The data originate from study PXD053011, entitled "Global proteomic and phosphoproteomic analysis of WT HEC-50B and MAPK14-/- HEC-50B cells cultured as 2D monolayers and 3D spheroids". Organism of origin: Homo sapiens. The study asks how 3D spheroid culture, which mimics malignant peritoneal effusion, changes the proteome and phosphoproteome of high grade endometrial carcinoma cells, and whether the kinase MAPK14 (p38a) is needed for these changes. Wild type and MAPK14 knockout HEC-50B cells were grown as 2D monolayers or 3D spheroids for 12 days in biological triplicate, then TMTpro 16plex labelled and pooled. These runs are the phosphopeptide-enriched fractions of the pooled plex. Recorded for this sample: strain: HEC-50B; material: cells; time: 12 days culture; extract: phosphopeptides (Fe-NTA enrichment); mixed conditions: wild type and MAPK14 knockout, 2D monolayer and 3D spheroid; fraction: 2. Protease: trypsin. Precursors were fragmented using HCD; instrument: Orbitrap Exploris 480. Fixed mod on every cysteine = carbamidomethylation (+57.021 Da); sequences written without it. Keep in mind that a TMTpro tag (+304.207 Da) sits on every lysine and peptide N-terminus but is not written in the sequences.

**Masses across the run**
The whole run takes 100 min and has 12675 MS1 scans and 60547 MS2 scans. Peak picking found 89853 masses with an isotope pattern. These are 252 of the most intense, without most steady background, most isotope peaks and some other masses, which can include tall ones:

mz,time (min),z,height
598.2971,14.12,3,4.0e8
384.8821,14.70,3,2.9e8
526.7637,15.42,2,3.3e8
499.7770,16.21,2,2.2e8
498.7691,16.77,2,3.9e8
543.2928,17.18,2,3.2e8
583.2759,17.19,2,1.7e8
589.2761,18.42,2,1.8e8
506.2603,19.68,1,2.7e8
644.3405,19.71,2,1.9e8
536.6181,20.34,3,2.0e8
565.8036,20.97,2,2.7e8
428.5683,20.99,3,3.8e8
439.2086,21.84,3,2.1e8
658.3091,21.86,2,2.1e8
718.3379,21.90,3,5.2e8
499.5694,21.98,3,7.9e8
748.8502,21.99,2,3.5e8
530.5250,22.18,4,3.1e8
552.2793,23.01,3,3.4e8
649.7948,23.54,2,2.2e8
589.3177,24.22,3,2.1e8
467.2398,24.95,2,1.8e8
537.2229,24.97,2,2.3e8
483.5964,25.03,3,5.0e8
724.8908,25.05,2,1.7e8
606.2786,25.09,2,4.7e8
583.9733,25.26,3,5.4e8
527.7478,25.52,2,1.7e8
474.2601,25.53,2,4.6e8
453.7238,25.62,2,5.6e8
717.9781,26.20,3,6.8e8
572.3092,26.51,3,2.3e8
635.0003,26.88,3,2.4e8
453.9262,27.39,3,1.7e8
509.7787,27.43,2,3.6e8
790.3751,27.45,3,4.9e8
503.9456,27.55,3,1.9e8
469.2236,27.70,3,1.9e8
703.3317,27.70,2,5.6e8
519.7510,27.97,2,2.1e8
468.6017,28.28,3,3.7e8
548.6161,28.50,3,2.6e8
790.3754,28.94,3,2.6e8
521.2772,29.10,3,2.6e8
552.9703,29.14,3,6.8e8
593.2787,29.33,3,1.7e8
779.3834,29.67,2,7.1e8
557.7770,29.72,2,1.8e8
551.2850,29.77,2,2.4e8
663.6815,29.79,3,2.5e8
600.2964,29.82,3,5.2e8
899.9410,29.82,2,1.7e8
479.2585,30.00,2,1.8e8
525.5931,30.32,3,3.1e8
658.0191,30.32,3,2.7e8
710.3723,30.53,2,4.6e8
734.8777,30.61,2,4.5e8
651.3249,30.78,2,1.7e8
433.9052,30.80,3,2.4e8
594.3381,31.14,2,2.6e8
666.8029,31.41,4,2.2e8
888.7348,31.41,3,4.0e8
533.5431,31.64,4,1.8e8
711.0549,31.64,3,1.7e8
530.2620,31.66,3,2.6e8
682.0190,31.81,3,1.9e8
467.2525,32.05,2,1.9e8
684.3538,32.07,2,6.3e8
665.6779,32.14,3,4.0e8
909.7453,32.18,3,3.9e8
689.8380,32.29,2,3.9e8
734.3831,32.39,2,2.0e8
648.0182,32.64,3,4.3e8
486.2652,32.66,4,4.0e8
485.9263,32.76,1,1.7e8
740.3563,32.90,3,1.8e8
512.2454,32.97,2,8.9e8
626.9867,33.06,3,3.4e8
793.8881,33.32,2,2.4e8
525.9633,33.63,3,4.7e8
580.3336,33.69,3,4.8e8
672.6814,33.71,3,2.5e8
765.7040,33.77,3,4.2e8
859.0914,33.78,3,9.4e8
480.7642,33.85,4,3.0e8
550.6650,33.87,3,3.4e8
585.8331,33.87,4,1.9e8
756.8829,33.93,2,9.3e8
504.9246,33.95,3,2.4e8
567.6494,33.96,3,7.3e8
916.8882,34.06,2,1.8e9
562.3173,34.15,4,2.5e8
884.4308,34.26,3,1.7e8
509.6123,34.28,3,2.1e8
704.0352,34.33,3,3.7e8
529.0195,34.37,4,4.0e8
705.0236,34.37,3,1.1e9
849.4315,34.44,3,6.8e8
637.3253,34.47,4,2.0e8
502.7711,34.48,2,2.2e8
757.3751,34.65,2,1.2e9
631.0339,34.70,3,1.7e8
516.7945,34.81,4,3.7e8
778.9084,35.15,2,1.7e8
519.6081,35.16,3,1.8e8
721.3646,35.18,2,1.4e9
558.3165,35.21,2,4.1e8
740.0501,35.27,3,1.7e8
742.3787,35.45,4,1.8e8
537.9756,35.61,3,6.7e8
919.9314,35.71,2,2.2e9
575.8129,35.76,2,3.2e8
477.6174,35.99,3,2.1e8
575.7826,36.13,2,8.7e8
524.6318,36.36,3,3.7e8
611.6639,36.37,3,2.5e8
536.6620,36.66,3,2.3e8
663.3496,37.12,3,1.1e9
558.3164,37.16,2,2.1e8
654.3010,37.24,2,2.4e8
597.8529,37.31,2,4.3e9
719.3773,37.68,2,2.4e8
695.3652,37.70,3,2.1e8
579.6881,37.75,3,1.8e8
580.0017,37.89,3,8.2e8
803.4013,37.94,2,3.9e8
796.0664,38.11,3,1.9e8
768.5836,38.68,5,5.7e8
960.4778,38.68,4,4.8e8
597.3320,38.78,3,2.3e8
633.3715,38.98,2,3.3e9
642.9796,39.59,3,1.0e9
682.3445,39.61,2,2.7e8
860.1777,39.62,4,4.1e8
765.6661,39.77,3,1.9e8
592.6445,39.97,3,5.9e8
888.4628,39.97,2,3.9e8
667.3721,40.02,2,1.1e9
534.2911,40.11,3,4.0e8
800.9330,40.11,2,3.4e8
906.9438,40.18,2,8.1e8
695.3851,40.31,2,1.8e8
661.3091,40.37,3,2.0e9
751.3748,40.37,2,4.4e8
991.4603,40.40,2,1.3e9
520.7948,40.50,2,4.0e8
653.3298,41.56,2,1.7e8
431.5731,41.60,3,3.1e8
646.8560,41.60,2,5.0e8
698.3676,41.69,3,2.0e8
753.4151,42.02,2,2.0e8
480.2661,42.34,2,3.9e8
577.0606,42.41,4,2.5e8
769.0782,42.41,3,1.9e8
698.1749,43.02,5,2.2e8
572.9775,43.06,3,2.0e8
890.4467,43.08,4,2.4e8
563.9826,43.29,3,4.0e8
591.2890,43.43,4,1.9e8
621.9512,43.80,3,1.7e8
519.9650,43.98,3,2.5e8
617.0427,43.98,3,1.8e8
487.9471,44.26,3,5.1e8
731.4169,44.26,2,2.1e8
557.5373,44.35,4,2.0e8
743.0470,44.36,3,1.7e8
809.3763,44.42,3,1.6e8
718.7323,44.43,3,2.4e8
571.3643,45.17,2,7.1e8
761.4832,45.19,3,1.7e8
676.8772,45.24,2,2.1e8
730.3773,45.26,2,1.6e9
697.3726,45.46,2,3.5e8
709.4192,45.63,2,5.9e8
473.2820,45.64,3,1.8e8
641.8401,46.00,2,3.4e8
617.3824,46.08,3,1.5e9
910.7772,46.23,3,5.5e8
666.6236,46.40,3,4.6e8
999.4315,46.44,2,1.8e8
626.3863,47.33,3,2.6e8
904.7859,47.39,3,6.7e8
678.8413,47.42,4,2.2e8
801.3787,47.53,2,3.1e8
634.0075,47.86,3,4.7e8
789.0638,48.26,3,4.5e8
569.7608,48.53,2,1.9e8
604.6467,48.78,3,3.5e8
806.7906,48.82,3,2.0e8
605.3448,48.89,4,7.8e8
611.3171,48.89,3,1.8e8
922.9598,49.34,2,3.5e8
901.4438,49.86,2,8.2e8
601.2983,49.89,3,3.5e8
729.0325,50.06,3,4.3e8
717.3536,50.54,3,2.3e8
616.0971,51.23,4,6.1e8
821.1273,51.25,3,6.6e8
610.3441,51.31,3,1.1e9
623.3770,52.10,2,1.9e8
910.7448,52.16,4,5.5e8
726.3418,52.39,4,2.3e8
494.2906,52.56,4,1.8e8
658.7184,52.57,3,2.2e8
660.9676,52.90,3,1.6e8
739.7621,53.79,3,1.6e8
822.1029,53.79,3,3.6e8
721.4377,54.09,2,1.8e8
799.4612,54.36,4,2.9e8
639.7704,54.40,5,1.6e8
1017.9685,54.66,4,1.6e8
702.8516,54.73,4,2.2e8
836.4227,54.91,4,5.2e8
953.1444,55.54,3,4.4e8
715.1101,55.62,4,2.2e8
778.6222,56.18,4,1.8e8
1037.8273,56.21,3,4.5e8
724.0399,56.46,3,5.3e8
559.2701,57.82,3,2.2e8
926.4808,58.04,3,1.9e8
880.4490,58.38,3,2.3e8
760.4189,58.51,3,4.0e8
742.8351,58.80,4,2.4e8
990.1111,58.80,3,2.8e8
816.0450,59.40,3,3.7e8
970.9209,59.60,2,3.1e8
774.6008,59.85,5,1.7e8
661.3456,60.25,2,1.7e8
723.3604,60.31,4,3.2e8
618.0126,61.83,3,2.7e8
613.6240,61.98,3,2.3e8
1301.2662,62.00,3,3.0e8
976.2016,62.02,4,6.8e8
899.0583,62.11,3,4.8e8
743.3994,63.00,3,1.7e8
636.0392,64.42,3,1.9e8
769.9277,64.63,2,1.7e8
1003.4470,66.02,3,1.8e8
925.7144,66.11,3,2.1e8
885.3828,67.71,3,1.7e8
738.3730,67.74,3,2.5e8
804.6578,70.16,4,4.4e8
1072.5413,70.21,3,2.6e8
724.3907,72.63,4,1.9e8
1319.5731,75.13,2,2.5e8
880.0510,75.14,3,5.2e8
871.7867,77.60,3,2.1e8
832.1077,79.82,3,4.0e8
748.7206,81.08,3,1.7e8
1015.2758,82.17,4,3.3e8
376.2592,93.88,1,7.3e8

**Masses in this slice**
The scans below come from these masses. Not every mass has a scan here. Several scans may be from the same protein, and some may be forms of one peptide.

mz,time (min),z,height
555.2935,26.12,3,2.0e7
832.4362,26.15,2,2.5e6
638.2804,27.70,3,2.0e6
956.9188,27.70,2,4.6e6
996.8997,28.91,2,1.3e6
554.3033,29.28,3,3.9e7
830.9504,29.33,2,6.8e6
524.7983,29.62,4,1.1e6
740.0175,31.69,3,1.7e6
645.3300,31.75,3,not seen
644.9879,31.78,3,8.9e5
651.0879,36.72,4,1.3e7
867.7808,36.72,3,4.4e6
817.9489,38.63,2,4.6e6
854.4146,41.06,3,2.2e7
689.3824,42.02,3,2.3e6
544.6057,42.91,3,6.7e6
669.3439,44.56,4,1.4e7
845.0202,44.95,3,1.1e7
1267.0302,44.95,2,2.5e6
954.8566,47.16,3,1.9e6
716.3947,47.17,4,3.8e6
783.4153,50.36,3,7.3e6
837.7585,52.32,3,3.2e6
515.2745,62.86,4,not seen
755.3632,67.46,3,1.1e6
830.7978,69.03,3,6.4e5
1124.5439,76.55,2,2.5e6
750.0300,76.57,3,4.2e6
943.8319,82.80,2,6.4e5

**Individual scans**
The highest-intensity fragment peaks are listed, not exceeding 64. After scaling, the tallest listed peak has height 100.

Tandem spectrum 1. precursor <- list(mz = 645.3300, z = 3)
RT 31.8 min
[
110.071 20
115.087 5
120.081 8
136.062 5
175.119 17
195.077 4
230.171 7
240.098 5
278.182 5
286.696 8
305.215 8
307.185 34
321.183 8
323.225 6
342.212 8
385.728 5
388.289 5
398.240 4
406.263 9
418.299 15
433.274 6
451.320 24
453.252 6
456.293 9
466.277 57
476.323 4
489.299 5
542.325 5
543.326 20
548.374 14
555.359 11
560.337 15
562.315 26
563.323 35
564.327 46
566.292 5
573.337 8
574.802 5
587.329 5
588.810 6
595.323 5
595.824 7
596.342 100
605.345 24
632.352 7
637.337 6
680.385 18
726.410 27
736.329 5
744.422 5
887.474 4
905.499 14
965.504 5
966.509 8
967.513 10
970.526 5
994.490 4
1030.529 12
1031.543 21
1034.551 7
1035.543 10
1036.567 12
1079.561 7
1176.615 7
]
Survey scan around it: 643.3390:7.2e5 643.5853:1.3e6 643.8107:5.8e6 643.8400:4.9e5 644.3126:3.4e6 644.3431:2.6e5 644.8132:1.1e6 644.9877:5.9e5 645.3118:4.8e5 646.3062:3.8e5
Best candidate: TSS(ph)PPSSPQHSPALR isolated at M+1
ID confidence: 0.55
Close rivals: TS(ph)SPPSSPQHSPALR isolated at M+1 (0.30)
The doubt is over which residue is modified.
From: PR domain zinc finger protein 2 (PRDM2, Q13029)
Assigned peaks (top candidate): 563.32: b3-H3PO4 M+1 | 562.32: b3-H3PO4 | 110.07: imm H | 543.33: y5 | 680.39: y6 | 175.12: y1 | 905.50: y8 | 456.29: y4 | 406.26: b1 | 342.21: y3-NH3 | 305.22: intact tag | 1176.62: y11 | 1079.56: y10 | 637.34: y12++ | 453.25: y8++ | 588.81: y11++

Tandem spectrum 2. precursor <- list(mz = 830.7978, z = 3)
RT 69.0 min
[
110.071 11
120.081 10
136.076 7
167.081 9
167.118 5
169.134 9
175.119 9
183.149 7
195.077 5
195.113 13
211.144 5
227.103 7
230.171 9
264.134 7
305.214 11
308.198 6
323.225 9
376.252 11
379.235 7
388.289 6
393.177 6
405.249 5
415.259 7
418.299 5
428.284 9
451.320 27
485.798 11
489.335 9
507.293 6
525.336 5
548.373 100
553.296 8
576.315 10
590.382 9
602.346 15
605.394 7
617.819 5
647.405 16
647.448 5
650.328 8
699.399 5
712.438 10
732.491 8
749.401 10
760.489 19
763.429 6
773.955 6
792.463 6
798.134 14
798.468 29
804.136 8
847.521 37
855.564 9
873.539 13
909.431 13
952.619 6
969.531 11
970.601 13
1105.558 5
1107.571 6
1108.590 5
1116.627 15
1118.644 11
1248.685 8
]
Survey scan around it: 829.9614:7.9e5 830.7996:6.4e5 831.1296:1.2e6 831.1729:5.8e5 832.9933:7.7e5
Best candidate: none found

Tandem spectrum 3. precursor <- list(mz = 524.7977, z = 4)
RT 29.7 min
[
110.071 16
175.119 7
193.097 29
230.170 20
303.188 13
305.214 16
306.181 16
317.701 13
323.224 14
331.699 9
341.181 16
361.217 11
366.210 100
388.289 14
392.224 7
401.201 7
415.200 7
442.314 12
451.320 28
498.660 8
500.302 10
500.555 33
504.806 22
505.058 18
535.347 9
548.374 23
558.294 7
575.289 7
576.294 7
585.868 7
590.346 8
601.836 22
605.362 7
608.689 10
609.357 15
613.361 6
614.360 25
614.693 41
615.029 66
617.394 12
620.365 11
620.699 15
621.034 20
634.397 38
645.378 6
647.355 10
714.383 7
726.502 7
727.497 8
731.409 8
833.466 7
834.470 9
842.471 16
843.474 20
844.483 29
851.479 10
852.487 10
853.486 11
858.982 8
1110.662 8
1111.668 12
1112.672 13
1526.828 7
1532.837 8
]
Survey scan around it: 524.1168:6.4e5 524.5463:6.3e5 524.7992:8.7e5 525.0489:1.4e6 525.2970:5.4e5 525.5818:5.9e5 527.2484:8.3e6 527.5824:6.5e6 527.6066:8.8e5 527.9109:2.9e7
Best candidate: SGRGS(ph)PTADKK
ID confidence: 0.99
From: Isoform 2 of Zinc finger protein DPF3 (DPF3, Q92784-2) (or a close relative)
Assigned peaks: 366.21: b5-H3PO4++ | 634.40: y6++ | 451.32: y1 | 305.21: intact tag | 303.19: b3++ | 442.31: y2++ | 500.30: parent-H3PO4++++ | 331.70: b4++ | 535.35: y4++ | 731.41: b5-H3PO4 | 558.29: b9-H3PO4++ | 585.87: y5++ | 415.20: b5++

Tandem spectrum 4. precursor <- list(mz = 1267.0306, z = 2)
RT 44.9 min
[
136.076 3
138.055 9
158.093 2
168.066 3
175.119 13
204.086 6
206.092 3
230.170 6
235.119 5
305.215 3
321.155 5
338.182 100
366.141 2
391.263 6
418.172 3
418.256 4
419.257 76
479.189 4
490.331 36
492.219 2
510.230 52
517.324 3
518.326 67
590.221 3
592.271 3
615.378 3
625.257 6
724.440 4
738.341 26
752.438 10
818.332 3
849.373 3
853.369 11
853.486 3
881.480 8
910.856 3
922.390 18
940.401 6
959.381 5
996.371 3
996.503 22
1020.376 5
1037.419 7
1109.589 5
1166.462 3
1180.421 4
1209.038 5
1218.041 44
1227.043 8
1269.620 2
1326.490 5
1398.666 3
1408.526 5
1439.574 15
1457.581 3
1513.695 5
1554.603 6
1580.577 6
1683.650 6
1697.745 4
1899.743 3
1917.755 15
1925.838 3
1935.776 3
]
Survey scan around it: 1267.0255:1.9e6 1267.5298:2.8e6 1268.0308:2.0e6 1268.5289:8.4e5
Best candidate: NVPHEDICEDS(ph)DIDGDYR
ID confidence: 0.99
From: Importin subunit alpha-3 (KPNA4, O00629)
Assigned peaks: 338.18: y2 | 419.26: b1 | 518.33: b2 | 510.23: y4 | 1218.04: parent-H3PO4++ | 490.33: a2 | 738.34: y6 | 996.50: b6 | 922.39: y8-H3PO4 | 1917.76: y16-H3PO4 | 1439.57: y12-H3PO4 | 175.12: y1 | 853.37: y7 | 752.44: b4 | 881.48: b5 | 1037.42: y9-H3PO4 | 625.26: y5 | 1683.65: y14-H3PO4 | 1554.60: y13-H3PO4 | 391.26: a1 | 321.16: y2-NH3 | 959.38: y16-H3PO4++ | 1326.49: y11-H3PO4 | 235.12: int. PH | 1109.59: b7 | 1513.70: b10 | 724.44: a4 | 479.19: int. PHED | 1697.75: b12-H3PO4 | 1166.46: y10-H3PO4 | 853.49: a5 | 592.27: int. PHEDI | 1925.84: b14-H3PO4 | 615.38: b3 | 136.08: imm Y | 910.86: y15-H3PO4++ | 305.22: intact tag | 1398.67: b9 | 849.37: b12-H3PO4++ | 492.22: y4-H2O | 158.09: y1-NH3 | 1269.62: b8

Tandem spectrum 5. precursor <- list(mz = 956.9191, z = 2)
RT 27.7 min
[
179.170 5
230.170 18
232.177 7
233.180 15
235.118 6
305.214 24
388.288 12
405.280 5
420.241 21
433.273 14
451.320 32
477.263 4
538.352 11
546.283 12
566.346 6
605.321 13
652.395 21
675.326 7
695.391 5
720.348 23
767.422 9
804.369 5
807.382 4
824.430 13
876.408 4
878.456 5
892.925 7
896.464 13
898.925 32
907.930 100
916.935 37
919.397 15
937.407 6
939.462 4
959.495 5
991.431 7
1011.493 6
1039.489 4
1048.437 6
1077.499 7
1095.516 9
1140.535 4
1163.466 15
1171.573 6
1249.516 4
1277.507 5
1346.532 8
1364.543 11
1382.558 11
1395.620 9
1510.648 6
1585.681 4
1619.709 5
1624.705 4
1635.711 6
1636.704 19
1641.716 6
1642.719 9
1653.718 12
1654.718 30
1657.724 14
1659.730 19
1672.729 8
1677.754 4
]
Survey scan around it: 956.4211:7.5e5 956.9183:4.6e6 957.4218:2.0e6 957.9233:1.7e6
Best candidate: QGDDSS(ph)DEEDK
ID confidence: 0.95
From: Syntaxin-4 (STX4, Q12846)
Assigned peaks: 907.93: parent-H3PO4++ | 451.32: y1 | 305.21: intact tag | 720.35: b4 | 433.27: b1 | 824.43: y4 | 605.32: b3 | 1364.54: b10-H3PO4 | 1095.52: y7-H3PO4 | 991.43: b7-H3PO4 | 566.35: y2 | 695.39: y3 | 405.28: a1 | 876.41: b6-H3PO4 | 807.38: b5 | 939.46: y5 | 1249.52: b9-H3PO4

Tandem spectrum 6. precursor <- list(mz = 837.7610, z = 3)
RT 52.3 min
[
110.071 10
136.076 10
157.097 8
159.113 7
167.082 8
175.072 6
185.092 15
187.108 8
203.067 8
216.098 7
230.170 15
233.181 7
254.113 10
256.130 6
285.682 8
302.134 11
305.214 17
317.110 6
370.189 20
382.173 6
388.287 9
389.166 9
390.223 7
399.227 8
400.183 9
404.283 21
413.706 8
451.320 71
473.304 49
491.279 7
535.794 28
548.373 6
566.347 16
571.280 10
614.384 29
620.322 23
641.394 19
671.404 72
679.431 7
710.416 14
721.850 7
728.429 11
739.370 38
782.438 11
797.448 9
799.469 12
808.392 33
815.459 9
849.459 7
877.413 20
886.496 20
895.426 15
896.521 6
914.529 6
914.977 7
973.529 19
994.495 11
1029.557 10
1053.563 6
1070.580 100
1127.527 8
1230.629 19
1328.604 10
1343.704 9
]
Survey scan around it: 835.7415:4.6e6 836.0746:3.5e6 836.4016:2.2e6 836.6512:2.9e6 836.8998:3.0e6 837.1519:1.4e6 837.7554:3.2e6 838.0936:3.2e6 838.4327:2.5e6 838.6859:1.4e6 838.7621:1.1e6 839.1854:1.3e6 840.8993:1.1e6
Best candidate: VS(ph)PASSVDSNIPSSQGYK
ID confidence: 0.99
From: AF4/FMR2 family member 4 (AFF4, Q9UHB7)
Assigned peaks: 1070.58: y7 | 671.40: y3 | 451.32: y1 | 473.30: b2-H3PO4 | 739.37: b4 | 808.39: b5-H2O | 614.38: y2 | 535.79: y7++ | 404.28: b1 | 886.50: y5 | 641.39: b4-H3PO4 | 1230.63: b10-H3PO4 | 973.53: y6 | 305.21: intact tag | 895.43: b6-H2O | 185.09: int. PS | 799.47: y4 | 302.13: int. SVD | 782.44: y4-NH3 | 728.43: b5-H3PO4 | 994.50: b7-H2O | 1029.56: b8-H3PO4 | 136.08: imm Y | 1328.60: b10 | 571.28: b2 | 400.18: int. PSSQ | 815.46: b6-H3PO4 | 389.17: int. SSVD | 1343.70: b11-H3PO4 | 157.10: int. PS-CO | 1127.53: b8 | 203.07: int. DS | 167.08: int. PS-H2O | 187.11: int. SV | 159.11: int. SV-CO | 216.10: int. SQ | 317.11: int. DSN | 1053.56: y7-NH3 | 175.07: int. SS | 256.13: int. PAS | 914.53: b7-H3PO4

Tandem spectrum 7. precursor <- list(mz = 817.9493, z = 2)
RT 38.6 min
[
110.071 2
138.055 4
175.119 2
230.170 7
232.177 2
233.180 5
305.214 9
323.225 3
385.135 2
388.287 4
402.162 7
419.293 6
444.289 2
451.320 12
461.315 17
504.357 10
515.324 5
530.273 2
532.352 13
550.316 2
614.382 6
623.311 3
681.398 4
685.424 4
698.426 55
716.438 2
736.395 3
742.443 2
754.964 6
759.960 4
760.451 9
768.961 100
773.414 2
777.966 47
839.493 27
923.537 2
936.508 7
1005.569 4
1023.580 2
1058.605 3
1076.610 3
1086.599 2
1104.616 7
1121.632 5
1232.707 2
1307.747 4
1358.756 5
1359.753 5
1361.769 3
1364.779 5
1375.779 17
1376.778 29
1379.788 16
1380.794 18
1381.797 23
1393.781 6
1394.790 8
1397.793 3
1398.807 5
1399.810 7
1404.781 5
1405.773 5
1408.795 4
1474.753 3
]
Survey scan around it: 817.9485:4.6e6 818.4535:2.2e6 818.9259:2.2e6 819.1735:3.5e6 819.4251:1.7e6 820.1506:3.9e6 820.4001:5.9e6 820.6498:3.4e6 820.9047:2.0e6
Best candidate: RAPS(ph)PGAYK
ID confidence: 0.99
From: Atrophin-1 (ATN1, P54259)
Assigned peaks: 768.96: parent-H3PO4++ | 698.43: b4-H3PO4 | 839.49: y5 | 461.32: b1 | 532.35: b2 | 451.32: y1 | 504.36: a2 | 305.21: intact tag | 614.38: y2 | 515.32: b2-NH3 | 1005.57: y7-H3PO4 | 685.42: y3 | 1076.61: y8-H3PO4 | 742.44: y4 | 1086.60: b8-H3PO4 | 923.54: b7-H3PO4

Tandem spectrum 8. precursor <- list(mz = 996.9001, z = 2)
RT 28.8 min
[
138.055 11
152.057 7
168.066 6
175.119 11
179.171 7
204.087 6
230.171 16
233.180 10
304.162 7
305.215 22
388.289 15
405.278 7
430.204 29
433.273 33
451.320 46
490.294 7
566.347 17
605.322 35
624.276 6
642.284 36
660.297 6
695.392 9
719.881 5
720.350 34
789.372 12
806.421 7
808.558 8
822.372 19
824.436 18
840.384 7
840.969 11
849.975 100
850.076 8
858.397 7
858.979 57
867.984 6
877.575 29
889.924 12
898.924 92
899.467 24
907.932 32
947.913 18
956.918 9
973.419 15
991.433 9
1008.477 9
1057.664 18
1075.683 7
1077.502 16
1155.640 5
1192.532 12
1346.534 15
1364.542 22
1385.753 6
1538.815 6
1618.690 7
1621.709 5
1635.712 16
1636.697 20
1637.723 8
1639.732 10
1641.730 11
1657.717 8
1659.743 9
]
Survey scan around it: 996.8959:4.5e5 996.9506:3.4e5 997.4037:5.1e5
Relative to scan 5, this peptide measures about 79.96 Da heavier. Shared peaks include scan 5's b1, b3, b4, y1, y2, y3 and y4.
Best candidate: QGDDS(ph)S(ph)DEEDK
ID confidence: 0.99
From: Syntaxin-4 (STX4, Q12846)
Assigned peaks: 451.32: y1 | 605.32: b3 | 720.35: b4 | 433.27: b1 | 305.22: intact tag | 947.91: parent-H3PO4++ | 824.44: y4 | 566.35: y2 | 789.37: b5-H3PO4 | 695.39: y3 | 1008.48: y6-H3PO4 | 490.29: b2 | 405.28: a1 | 806.42: y4-H2O

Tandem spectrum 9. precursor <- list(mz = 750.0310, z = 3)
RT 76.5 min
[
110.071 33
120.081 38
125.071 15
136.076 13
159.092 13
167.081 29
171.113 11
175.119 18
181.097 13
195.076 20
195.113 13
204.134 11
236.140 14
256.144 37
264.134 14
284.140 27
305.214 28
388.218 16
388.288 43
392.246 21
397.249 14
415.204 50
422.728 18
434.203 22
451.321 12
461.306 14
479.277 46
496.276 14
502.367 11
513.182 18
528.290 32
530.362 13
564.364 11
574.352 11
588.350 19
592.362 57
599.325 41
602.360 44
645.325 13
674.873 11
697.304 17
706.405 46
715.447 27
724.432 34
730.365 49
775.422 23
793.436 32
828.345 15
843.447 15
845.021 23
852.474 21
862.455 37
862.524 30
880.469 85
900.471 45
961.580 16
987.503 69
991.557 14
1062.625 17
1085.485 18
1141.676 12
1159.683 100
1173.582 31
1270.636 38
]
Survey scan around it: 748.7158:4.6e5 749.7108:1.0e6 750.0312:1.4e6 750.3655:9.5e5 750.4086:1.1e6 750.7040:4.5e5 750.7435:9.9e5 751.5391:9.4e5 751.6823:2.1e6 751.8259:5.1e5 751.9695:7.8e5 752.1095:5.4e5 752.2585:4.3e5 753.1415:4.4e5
Best candidate: SSLNSSPWSGLMALGNS(ph)R
ID confidence: 0.99
From: Dolichyl-diphosphooligosaccharide--protein glycosyltransferase subunit STT3B (STT3B, Q8TCJ2)
Assigned peaks: 880.47: b6 | 987.50: y10-H3PO4 | 592.36: b3 | 415.20: y4-H3PO4 | 730.37: y7-H3PO4 | 479.28: b2 | 706.41: b4 | 900.47: y9-H3PO4 | 599.33: y6-H3PO4 | 1270.64: y12-H3PO4 | 862.46: b6-H2O | 256.14: int. PW-CO | 793.44: b5 | 528.29: y5-H3PO4 | 1173.58: y11-H3PO4 | 305.21: intact tag | 284.14: int. PW | 775.42: b5-H2O | 392.25: b1 | 852.47: a6 | 175.12: y1 | 513.18: y4 | 1085.49: y10 | 697.30: y6 | 828.35: y7 | 843.45: y8-H3PO4 | 159.09: imm W | 564.36: a3 | 574.35: b3-H2O | 171.11: int. GL

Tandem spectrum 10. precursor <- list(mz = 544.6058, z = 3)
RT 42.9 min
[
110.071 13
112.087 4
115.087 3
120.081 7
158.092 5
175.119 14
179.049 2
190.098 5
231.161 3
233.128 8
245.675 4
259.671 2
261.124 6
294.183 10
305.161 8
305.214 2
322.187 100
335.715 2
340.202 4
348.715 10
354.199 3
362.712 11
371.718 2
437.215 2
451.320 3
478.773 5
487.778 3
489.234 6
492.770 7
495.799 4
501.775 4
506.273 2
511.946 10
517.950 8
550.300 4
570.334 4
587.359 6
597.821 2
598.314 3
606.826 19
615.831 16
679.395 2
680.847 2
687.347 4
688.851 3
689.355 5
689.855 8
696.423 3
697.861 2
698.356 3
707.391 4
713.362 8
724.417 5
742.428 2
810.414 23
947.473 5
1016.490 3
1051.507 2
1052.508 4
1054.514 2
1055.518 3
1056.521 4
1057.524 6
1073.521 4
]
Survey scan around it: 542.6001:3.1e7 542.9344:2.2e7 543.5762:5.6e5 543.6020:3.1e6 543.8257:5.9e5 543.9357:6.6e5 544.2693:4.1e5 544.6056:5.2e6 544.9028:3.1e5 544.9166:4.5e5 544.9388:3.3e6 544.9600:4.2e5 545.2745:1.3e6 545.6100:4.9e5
Best candidate: RGS(ph)HPYIDFR
ID confidence: 0.99
From: High affinity 3',5'-cyclic-AMP phosphodiesterase 7A (PDE7A, Q13946)
Assigned peaks: 322.19: y2 | 810.41: y6 | 606.83: b8-H3PO4++ | 175.12: y1 | 110.07: imm H | 362.71: b4-H3PO4++ | 511.95: parent-H3PO4+++ | 294.18: b3-H3PO4++ | 305.16: y2-NH3 | 713.36: y5 | 233.13: int. PY-CO | 120.08: imm F | 492.77: b6-H3PO4++ | 261.12: int. PY | 489.23: int. PYID | 587.36: b3-H3PO4 | 947.47: y7 | 724.42: b4-H3PO4 | 158.09: y1-NH3 | 112.09: imm R-NH3 | 550.30: y4 | 1073.52: y9-H3PO4 | 231.16: b1++ | 1016.49: y8-H3PO4 | 305.21: intact tag | 437.22: y3 | 259.67: b2++

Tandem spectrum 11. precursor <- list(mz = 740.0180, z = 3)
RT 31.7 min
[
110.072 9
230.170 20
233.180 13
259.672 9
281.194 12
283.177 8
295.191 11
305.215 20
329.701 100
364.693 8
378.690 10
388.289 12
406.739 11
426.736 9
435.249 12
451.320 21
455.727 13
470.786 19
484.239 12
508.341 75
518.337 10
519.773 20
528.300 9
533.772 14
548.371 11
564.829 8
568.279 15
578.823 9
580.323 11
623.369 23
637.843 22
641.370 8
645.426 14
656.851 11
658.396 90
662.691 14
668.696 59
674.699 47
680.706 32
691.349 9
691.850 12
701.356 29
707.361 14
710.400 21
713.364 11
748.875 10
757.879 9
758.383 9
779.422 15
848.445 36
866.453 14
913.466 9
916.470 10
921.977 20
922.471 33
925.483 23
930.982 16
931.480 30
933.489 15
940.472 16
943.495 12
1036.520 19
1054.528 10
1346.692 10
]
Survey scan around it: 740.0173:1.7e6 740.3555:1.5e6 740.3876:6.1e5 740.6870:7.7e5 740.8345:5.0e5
Best candidate: GRAS(ph)PGGVSTSS(ph)SDGK
ID confidence: 0.80
Close rivals: GRAS(ph)PGGVSTS(ph)SSDGK (0.10); GRAS(ph)PGGVSTSSS(ph)DGK (0.05)
The doubt is over which residue is modified.
From: Atrophin-1 (ATN1, P54259)
Assigned peaks (top candidate): 329.70: b4-H3PO4++ | 658.40: b4-H3PO4 | 508.34: y2 | 623.37: y3 | 710.40: y4 | 451.32: y1 | 305.22: intact tag | 779.42: y5-H3PO4 | 568.28: b9-H2O++ | 533.77: b8++ | 866.45: y6-H3PO4 | 707.36: parent-H3PO4+++ | 455.73: b6++ | 484.24: b7++ | 435.25: b7-H3PO4++ | 295.19: b3++ | 406.74: b6-H3PO4++ | 1054.53: y8-H3PO4 | 378.69: b4++ | 518.34: b2 | 259.67: b2++ | 578.82: b10-H3PO4++ | 528.30: b9-H3PO4++

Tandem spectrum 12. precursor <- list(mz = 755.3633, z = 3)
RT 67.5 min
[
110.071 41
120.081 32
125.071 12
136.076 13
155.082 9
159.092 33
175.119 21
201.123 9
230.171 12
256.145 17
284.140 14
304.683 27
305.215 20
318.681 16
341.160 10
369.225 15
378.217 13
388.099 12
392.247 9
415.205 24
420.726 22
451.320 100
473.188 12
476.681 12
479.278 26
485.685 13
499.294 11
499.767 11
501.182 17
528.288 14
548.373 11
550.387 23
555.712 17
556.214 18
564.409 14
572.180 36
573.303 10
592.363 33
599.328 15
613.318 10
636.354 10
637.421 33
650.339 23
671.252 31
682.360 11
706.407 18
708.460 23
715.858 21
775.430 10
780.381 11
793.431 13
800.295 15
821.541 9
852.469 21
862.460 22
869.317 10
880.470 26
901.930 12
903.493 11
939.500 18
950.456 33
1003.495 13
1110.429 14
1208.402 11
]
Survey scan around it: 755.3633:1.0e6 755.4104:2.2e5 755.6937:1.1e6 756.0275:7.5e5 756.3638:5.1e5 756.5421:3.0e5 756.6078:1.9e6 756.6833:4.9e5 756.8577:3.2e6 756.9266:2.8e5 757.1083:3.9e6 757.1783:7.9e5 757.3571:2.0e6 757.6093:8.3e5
Against scan 9, the neutral mass is about 16.00 Da heavier. Shared peaks include scan 9's b1, b2, b3, b4, b5, b6 and y1.
Best candidate: SSLNSSPWSGLM(ox)ALGNS(ph)R
ID confidence: 0.99
From: Dolichyl-diphosphooligosaccharide--protein glycosyltransferase subunit STT3B (STT3B, Q8TCJ2)
Assigned peaks: 592.36: b3 | 159.09: imm W | 479.28: b2 | 880.47: b6 | 415.21: y4-H3PO4 | 862.46: b6-H2O | 175.12: y1 | 852.47: a6 | 305.22: intact tag | 706.41: b4 | 599.33: y6-H3PO4 | 528.29: y5-H3PO4 | 793.43: b5 | 1003.50: y10-H3PO4 | 775.43: b5-H2O | 392.25: b1

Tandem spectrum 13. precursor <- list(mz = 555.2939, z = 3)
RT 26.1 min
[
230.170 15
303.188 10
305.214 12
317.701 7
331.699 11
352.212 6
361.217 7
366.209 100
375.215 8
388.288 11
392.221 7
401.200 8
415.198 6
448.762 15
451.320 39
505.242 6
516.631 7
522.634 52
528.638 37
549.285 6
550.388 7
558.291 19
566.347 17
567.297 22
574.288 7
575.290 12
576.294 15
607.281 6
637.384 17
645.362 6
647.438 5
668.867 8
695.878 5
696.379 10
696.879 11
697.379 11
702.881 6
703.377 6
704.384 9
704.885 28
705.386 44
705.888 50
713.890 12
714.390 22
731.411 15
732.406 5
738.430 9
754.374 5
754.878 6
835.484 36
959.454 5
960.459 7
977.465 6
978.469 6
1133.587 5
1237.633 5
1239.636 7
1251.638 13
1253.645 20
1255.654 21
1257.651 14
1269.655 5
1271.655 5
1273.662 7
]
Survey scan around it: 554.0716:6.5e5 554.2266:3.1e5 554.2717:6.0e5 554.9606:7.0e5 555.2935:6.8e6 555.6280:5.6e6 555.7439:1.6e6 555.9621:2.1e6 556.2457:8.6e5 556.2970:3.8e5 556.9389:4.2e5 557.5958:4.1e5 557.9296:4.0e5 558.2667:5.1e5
Compared with scan 3, this peptide measures about 432.30 Da lighter. Recurring here: scan 3's b3++, b4++, b5++ and y1.
Best candidate: SGRGS(ph)PTADK
ID confidence: 0.99
From: Isoform 2 of Zinc finger protein DPF3 (DPF3, Q92784-2) (or a close relative)
Assigned peaks: 366.21: b5-H3PO4++ | 522.63: parent-H3PO4+++ | 451.32: y1 | 835.48: y5 | 558.29: b9-H3PO4++ | 566.35: y2 | 637.38: y3 | 731.41: b5-H3PO4 | 305.21: intact tag | 331.70: b4++ | 303.19: b3++ | 738.43: y4 | 549.29: parent-H2O+++ | 505.24: b7-H2O++ | 607.28: b9++ | 645.36: b4-NH3 | 415.20: b5++

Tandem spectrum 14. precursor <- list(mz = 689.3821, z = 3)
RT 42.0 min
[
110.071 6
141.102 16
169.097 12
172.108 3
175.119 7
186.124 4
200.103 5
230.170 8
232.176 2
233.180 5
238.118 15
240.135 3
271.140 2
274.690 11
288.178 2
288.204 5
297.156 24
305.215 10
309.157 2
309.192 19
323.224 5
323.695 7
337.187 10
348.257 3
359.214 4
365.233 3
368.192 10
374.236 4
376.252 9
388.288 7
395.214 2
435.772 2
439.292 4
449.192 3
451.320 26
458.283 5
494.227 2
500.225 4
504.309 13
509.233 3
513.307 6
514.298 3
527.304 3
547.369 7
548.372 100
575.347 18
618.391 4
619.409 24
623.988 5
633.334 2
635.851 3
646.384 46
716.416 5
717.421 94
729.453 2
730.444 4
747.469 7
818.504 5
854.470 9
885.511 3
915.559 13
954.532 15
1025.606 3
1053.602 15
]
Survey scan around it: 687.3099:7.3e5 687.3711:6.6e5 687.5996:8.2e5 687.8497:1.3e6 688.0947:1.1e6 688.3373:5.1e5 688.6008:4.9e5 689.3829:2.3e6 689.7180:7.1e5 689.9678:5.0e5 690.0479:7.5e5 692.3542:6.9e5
Best candidate: AQAAAPAS(ph)VPAQAPK
ID confidence: 0.99
From: Large ribosomal subunit protein eL29 (RPL29, P47914)
Assigned peaks: 548.37: y2 | 717.42: b5 | 646.38: b4 | 451.32: y1 | 619.41: y3 | 297.16: int. PAQ | 575.35: b3 | 141.10: int. AP-CO | 954.53: b8-H3PO4 | 1053.60: b9-H3PO4 | 915.56: y6 | 504.31: b2 | 169.10: int. AP | 274.69: y2++ | 305.22: intact tag | 368.19: int. PAQA | 376.25: b1 | 747.47: y4 | 200.10: int. QA | 458.28: y6++ | 818.50: y5 | 374.24: y4++ | 730.44: y4-NH3 | 618.39: a4 | 172.11: int. QA-CO | 885.51: b7 | 240.14: int. AAP | 348.26: a1 | 729.45: y4-H2O | 271.14: int. QAA

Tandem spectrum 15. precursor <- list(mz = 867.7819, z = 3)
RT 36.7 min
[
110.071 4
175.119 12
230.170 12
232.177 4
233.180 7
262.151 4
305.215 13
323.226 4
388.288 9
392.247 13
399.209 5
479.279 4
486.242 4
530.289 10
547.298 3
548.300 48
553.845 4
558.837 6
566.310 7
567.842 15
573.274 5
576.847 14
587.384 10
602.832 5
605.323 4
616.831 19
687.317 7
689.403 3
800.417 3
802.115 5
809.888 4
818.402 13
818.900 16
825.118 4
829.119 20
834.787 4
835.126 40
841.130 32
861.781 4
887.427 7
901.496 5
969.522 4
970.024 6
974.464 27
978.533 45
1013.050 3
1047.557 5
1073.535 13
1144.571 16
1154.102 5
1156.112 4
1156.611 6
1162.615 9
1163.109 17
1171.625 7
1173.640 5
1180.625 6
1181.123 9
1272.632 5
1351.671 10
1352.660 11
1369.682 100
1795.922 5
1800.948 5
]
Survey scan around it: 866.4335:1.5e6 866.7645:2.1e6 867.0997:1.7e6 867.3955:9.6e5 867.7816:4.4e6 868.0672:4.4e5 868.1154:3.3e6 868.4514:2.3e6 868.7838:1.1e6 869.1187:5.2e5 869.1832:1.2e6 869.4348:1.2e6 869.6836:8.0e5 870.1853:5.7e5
Best candidate: SSS(ph)PGKPQAVSSLNSSHSR
ID confidence: 0.99
From: AF4/FMR2 family member 4 (AFF4, Q9UHB7)
Assigned peaks: 1369.68: y13 | 548.30: b3-H3PO4 | 978.53: y16++ | 835.13: parent-H3PO4+++ | 974.46: y9 | 616.83: b6++ | 1144.57: y11 | 567.84: b6-H3PO4++ | 1073.54: y10 | 305.22: intact tag | 392.25: b1 | 175.12: y1 | 1352.66: y13-NH3 | 587.38: int. PGK | 1351.67: y13-H2O | 887.43: y8 | 687.32: y6 | 970.02: y16-NH3++ | 573.27: y5 | 1272.63: y12 | 399.21: y3 | 901.50: y14++ | 486.24: y4 | 479.28: b2 | 262.15: y2 | 110.07: imm H | 969.52: y16-H2O++ | 861.78: parent-H2O+++ | 1013.05: y17-H3PO4++

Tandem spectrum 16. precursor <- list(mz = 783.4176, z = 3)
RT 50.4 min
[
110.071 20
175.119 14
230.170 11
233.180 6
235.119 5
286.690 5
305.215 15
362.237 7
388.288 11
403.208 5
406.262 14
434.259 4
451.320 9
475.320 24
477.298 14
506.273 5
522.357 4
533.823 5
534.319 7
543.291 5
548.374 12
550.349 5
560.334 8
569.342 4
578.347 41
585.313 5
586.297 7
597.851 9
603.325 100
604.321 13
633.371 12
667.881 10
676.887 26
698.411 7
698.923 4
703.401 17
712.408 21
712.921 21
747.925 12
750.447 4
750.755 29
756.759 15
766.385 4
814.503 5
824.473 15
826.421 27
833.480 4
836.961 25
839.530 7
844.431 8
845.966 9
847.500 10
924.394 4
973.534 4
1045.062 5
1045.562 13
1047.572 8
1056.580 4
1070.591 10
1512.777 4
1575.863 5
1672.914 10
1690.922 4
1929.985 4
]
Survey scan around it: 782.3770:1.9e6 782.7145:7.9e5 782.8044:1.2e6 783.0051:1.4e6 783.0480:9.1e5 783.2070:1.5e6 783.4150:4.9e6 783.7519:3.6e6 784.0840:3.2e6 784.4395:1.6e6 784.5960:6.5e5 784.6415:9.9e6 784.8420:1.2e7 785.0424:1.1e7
Best candidate: TATPPGYKPGS(ph)PPSFR
ID confidence: 0.99
From: Atrophin-1 (ATN1, P54259)
Assigned peaks: 603.33: y5 | 578.35: b3 | 750.76: parent-H3PO4+++ | 826.42: y8-H3PO4 | 836.96: y13-H3PO4++ | 712.92: b8++ | 305.22: intact tag | 824.47: b11-H3PO4++ | 477.30: b2 | 406.26: b1 | 175.12: y1 | 1672.91: y13-H3PO4 | 847.50: int. PPGYK | 560.33: b3-H2O | 586.30: y5-NH3 | 1575.86: y12-H3PO4 | 585.31: y5-H2O | 506.27: y4 | 550.35: a3 | 924.39: y8 | 750.45: int. PGYK

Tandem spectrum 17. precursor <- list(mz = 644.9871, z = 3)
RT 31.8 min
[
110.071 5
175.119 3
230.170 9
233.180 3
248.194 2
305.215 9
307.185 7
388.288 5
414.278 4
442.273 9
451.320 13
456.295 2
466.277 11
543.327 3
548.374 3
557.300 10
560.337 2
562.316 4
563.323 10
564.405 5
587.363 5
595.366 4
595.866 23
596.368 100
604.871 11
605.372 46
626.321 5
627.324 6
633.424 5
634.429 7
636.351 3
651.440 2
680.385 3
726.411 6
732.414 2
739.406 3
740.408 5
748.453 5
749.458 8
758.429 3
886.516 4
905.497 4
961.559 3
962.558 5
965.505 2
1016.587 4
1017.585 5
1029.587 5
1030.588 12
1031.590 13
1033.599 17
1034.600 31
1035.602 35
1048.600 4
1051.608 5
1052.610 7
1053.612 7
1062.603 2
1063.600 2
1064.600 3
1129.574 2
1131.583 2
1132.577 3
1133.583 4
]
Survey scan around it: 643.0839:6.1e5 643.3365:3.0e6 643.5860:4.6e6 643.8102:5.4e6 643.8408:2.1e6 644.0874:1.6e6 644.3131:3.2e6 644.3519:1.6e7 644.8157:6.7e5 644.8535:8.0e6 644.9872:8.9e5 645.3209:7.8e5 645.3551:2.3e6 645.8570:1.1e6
Best candidate: TSS(ph)PPSSPQHSPALR
ID confidence: 0.35
Close rivals: TSSPPSS(ph)PQHSPALR (0.35); TS(ph)SPPSSPQHSPALR (0.10); TSSPPS(ph)SPQHSPALR (0.05)
The doubt is over which residue is modified.
From: PR domain zinc finger protein 2 (PRDM2, Q13029)
Assigned peaks (top candidate): 305.22: intact tag | 110.07: imm H | 905.50: y8 | 562.32: b3-H3PO4 | 175.12: y1 | 680.39: y6 | 543.33: y5 | 456.30: y4

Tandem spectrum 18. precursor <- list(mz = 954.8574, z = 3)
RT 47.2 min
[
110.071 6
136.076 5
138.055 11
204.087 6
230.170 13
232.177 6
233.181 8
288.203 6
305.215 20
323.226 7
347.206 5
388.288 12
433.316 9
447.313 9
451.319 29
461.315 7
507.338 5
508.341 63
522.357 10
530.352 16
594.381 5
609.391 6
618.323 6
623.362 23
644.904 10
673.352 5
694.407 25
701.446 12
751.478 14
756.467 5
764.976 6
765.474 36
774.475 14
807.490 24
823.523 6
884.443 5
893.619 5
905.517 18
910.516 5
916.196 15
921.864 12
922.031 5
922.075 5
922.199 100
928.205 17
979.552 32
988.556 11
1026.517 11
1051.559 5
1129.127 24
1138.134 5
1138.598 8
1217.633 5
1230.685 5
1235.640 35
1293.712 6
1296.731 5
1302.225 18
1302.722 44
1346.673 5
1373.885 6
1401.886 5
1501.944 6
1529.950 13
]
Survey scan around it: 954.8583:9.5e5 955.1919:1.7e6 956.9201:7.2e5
Best candidate: RKPS(ph)QTLQPSEDLADGK
ID confidence: 0.99
From: PR domain zinc finger protein 2 (PRDM2, Q13029)
Assigned peaks: 922.20: parent-H3PO4+++ | 508.34: y2 | 765.47: b8-H3PO4++ | 1235.64: y9 | 979.55: b12-H3PO4++ | 451.32: y1 | 694.41: y4 | 1129.13: b15-H3PO4++ | 807.49: y5 | 623.36: y3 | 305.22: intact tag | 530.35: b4-H3PO4++ | 1529.95: b8-H3PO4 | 701.45: b7-H3PO4++ | 644.90: b6-H3PO4++ | 433.32: a1 | 447.31: b2++ | 1138.60: y8 | 461.32: b1 | 618.32: y9++ | 1401.89: b7-H3PO4 | 594.38: b5-H3PO4++ | 893.62: b2 | 922.03: b11-H3PO4++ | 1217.63: y9-H2O | 673.35: y10-H2O++ | 1346.67: y10-NH3 | 1051.56: y7

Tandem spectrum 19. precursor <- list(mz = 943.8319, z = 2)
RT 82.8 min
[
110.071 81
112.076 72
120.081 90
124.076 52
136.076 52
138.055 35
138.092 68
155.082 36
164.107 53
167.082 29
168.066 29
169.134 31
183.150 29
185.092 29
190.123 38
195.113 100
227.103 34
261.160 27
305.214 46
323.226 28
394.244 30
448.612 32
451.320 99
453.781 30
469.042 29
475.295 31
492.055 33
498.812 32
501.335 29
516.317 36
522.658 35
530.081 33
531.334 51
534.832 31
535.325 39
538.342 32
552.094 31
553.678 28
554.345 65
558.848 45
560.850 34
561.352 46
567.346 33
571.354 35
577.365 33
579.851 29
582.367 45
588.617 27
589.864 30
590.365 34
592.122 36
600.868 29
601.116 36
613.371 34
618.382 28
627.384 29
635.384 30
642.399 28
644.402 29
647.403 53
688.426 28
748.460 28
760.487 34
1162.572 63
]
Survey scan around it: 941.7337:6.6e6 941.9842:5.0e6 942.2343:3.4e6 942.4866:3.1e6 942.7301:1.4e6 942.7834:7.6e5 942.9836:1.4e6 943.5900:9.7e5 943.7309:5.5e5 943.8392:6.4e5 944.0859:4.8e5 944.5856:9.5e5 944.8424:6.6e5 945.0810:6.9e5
Best candidate: unknown

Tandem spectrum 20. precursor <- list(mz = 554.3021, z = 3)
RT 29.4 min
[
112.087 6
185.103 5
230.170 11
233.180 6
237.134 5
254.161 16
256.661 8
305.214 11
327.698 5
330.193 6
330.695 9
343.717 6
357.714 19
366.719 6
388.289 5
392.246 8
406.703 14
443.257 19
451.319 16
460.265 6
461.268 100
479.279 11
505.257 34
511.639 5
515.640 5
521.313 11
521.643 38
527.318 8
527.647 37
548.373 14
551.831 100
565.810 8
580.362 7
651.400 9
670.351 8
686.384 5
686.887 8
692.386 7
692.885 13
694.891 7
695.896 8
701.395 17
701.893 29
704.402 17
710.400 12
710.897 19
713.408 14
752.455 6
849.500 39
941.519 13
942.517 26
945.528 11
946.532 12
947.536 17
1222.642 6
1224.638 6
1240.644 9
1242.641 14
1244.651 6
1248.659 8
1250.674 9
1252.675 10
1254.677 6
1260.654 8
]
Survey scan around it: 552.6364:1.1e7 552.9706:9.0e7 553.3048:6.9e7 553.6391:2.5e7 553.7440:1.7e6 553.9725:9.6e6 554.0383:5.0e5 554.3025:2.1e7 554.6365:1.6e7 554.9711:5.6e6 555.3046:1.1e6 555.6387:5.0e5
Best candidate: SS(ph)PRPTAEK
ID confidence: 0.99
From: AF4/FMR2 family member 4 (AFF4, Q9UHB7)
Assigned peaks: 551.83: y7++ | 461.27: b2-H3PO4 | 849.50: y5 | 521.64: parent-H3PO4+++ | 357.71: b4-H3PO4++ | 451.32: y1 | 406.70: b4++ | 305.21: intact tag | 651.40: y3 | 392.25: b1 | 580.36: y2 | 112.09: imm R-NH3

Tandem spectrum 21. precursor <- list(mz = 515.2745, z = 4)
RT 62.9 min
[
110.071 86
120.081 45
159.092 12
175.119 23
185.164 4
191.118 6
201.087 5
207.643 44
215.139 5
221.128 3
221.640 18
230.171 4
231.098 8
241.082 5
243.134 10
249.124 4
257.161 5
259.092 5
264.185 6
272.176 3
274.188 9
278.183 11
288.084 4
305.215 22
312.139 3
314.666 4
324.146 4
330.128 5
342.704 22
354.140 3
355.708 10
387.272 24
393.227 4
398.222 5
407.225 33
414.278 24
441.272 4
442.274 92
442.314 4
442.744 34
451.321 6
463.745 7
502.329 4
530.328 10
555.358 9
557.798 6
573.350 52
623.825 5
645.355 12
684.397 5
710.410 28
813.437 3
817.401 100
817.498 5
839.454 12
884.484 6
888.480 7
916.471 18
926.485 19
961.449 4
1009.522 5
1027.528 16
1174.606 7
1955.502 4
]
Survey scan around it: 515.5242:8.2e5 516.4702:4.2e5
Best candidate: HLEEAFTSEHWLVR
ID confidence: 0.99
From: Dolichyl-diphosphooligosaccharide--protein glycosyltransferase subunit STT3B (STT3B, Q8TCJ2)
Assigned peaks: 442.27: b1 | 110.07: imm H | 573.35: y4 | 120.08: imm F | 442.74: b5++ | 407.23: b4++ | 710.41: y5 | 387.27: y3 | 414.28: a1 | 175.12: y1 | 305.22: intact tag | 342.70: b3++ | 926.49: y7 | 221.64: b1++ | 1027.53: y8 | 839.45: y6 | 159.09: imm W | 278.18: b2++ | 243.13: int. LE | 355.71: y5++ | 274.19: y2 | 555.36: b2 | 231.10: int. EE-CO | 1174.61: y9 | 463.75: y7++ | 884.48: b5 | 557.80: b7-H2O++ | 684.40: b3 | 259.09: int. EE | 215.14: int. LE-CO | 257.16: y2-NH3 | 201.09: int. EA | 398.22: b4-H2O++ | 330.13: int. EEA | 241.08: int. EE-H2O | 1009.52: y8-H2O | 249.12: int. FT | 324.15: int. HW | 354.14: int. SEH | 221.13: int. FT-CO | 813.44: b4

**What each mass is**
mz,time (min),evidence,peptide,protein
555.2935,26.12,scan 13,SGRGS(ph)PTADK,DPF3 (or a close relative)
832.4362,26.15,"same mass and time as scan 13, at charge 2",SGRGS(ph)PTADK,DPF3 (or a close relative)
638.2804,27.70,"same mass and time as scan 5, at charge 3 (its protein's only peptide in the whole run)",QGDDSS(ph)DEEDK,STX4 (rests on one peptide)
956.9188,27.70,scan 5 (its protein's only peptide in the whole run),QGDDSS(ph)DEEDK,STX4 (rests on one peptide)
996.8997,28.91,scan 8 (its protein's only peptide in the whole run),QGDDS(ph)S(ph)DEEDK,STX4 (rests on one peptide)
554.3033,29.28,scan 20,SS(ph)PRPTAEK,AFF4
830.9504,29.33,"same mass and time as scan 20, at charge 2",SS(ph)PRPTAEK,AFF4
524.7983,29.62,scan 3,SGRGS(ph)PTADKK,DPF3 (or a close relative)
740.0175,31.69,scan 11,GRAS(ph)PGGVSTSS(ph)SDGK (site uncertain),ATN1
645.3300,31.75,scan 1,TSS(ph)PPSSPQHSPALR isolated at M+1 (site uncertain),PRDM2
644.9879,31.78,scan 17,TSS(ph)PPSSPQHSPALR (site uncertain),PRDM2
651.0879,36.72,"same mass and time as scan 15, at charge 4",SSS(ph)PGKPQAVSSLNSSHSR,AFF4
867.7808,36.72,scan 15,SSS(ph)PGKPQAVSSLNSSHSR,AFF4
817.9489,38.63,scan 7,RAPS(ph)PGAYK,ATN1
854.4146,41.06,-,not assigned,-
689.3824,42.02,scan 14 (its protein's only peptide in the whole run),AQAAAPAS(ph)VPAQAPK,RPL29 (rests on one peptide)
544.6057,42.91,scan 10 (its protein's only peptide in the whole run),RGS(ph)HPYIDFR,PDE7A (rests on one peptide)
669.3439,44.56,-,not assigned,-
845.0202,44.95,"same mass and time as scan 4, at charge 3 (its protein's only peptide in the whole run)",NVPHEDICEDS(ph)DIDGDYR,KPNA4 (rests on one peptide)
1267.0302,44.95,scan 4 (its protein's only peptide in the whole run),NVPHEDICEDS(ph)DIDGDYR,KPNA4 (rests on one peptide)
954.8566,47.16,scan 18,RKPS(ph)QTLQPSEDLADGK,PRDM2
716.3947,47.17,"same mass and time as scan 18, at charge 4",RKPS(ph)QTLQPSEDLADGK,PRDM2
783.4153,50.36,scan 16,TATPPGYKPGS(ph)PPSFR,ATN1
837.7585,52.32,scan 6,VS(ph)PASSVDSNIPSSQGYK,AFF4
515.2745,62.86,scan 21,HLEEAFTSEHWLVR,STT3B
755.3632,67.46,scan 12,SSLNSSPWSGLM(ox)ALGNS(ph)R,STT3B
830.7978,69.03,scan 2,not assigned,-
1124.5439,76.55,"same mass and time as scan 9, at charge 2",SSLNSSPWSGLMALGNS(ph)R,STT3B
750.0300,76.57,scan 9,SSLNSSPWSGLMALGNS(ph)R,STT3B
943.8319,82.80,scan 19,not assigned,-

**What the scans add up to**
- Scans 1, 17 and 18: 2 peptides of PR domain zinc finger protein 2 (PRDM2, Q13029). These scans cover residues 418-434 and 737-751 of its 1718 residues.
- Scans 3 and 13: 2 peptides of Isoform 2 of Zinc finger protein DPF3 (DPF3, Q92784-2). These scans cover residues 344-354 of its 357 residues. Each could also come from a close relative.
- Scans 6, 15 and 20: 3 peptides of AF4/FMR2 family member 4 (AFF4, Q9UHB7). These scans cover residues 178-196, 486-503 and 619-627 of its 1163 residues.
- Scans 7, 11 and 16: 3 peptides of Atrophin-1 (ATN1, P54259). These scans cover residues 31-46 and 642-666 of its 1190 residues.
- Scans 9, 12 and 21: 2 peptides of Dolichyl-diphosphooligosaccharide--protein glycosyltransferase subunit STT3B (STT3B, Q8TCJ2). These scans cover residues 13-30 and 755-768 of its 826 residues.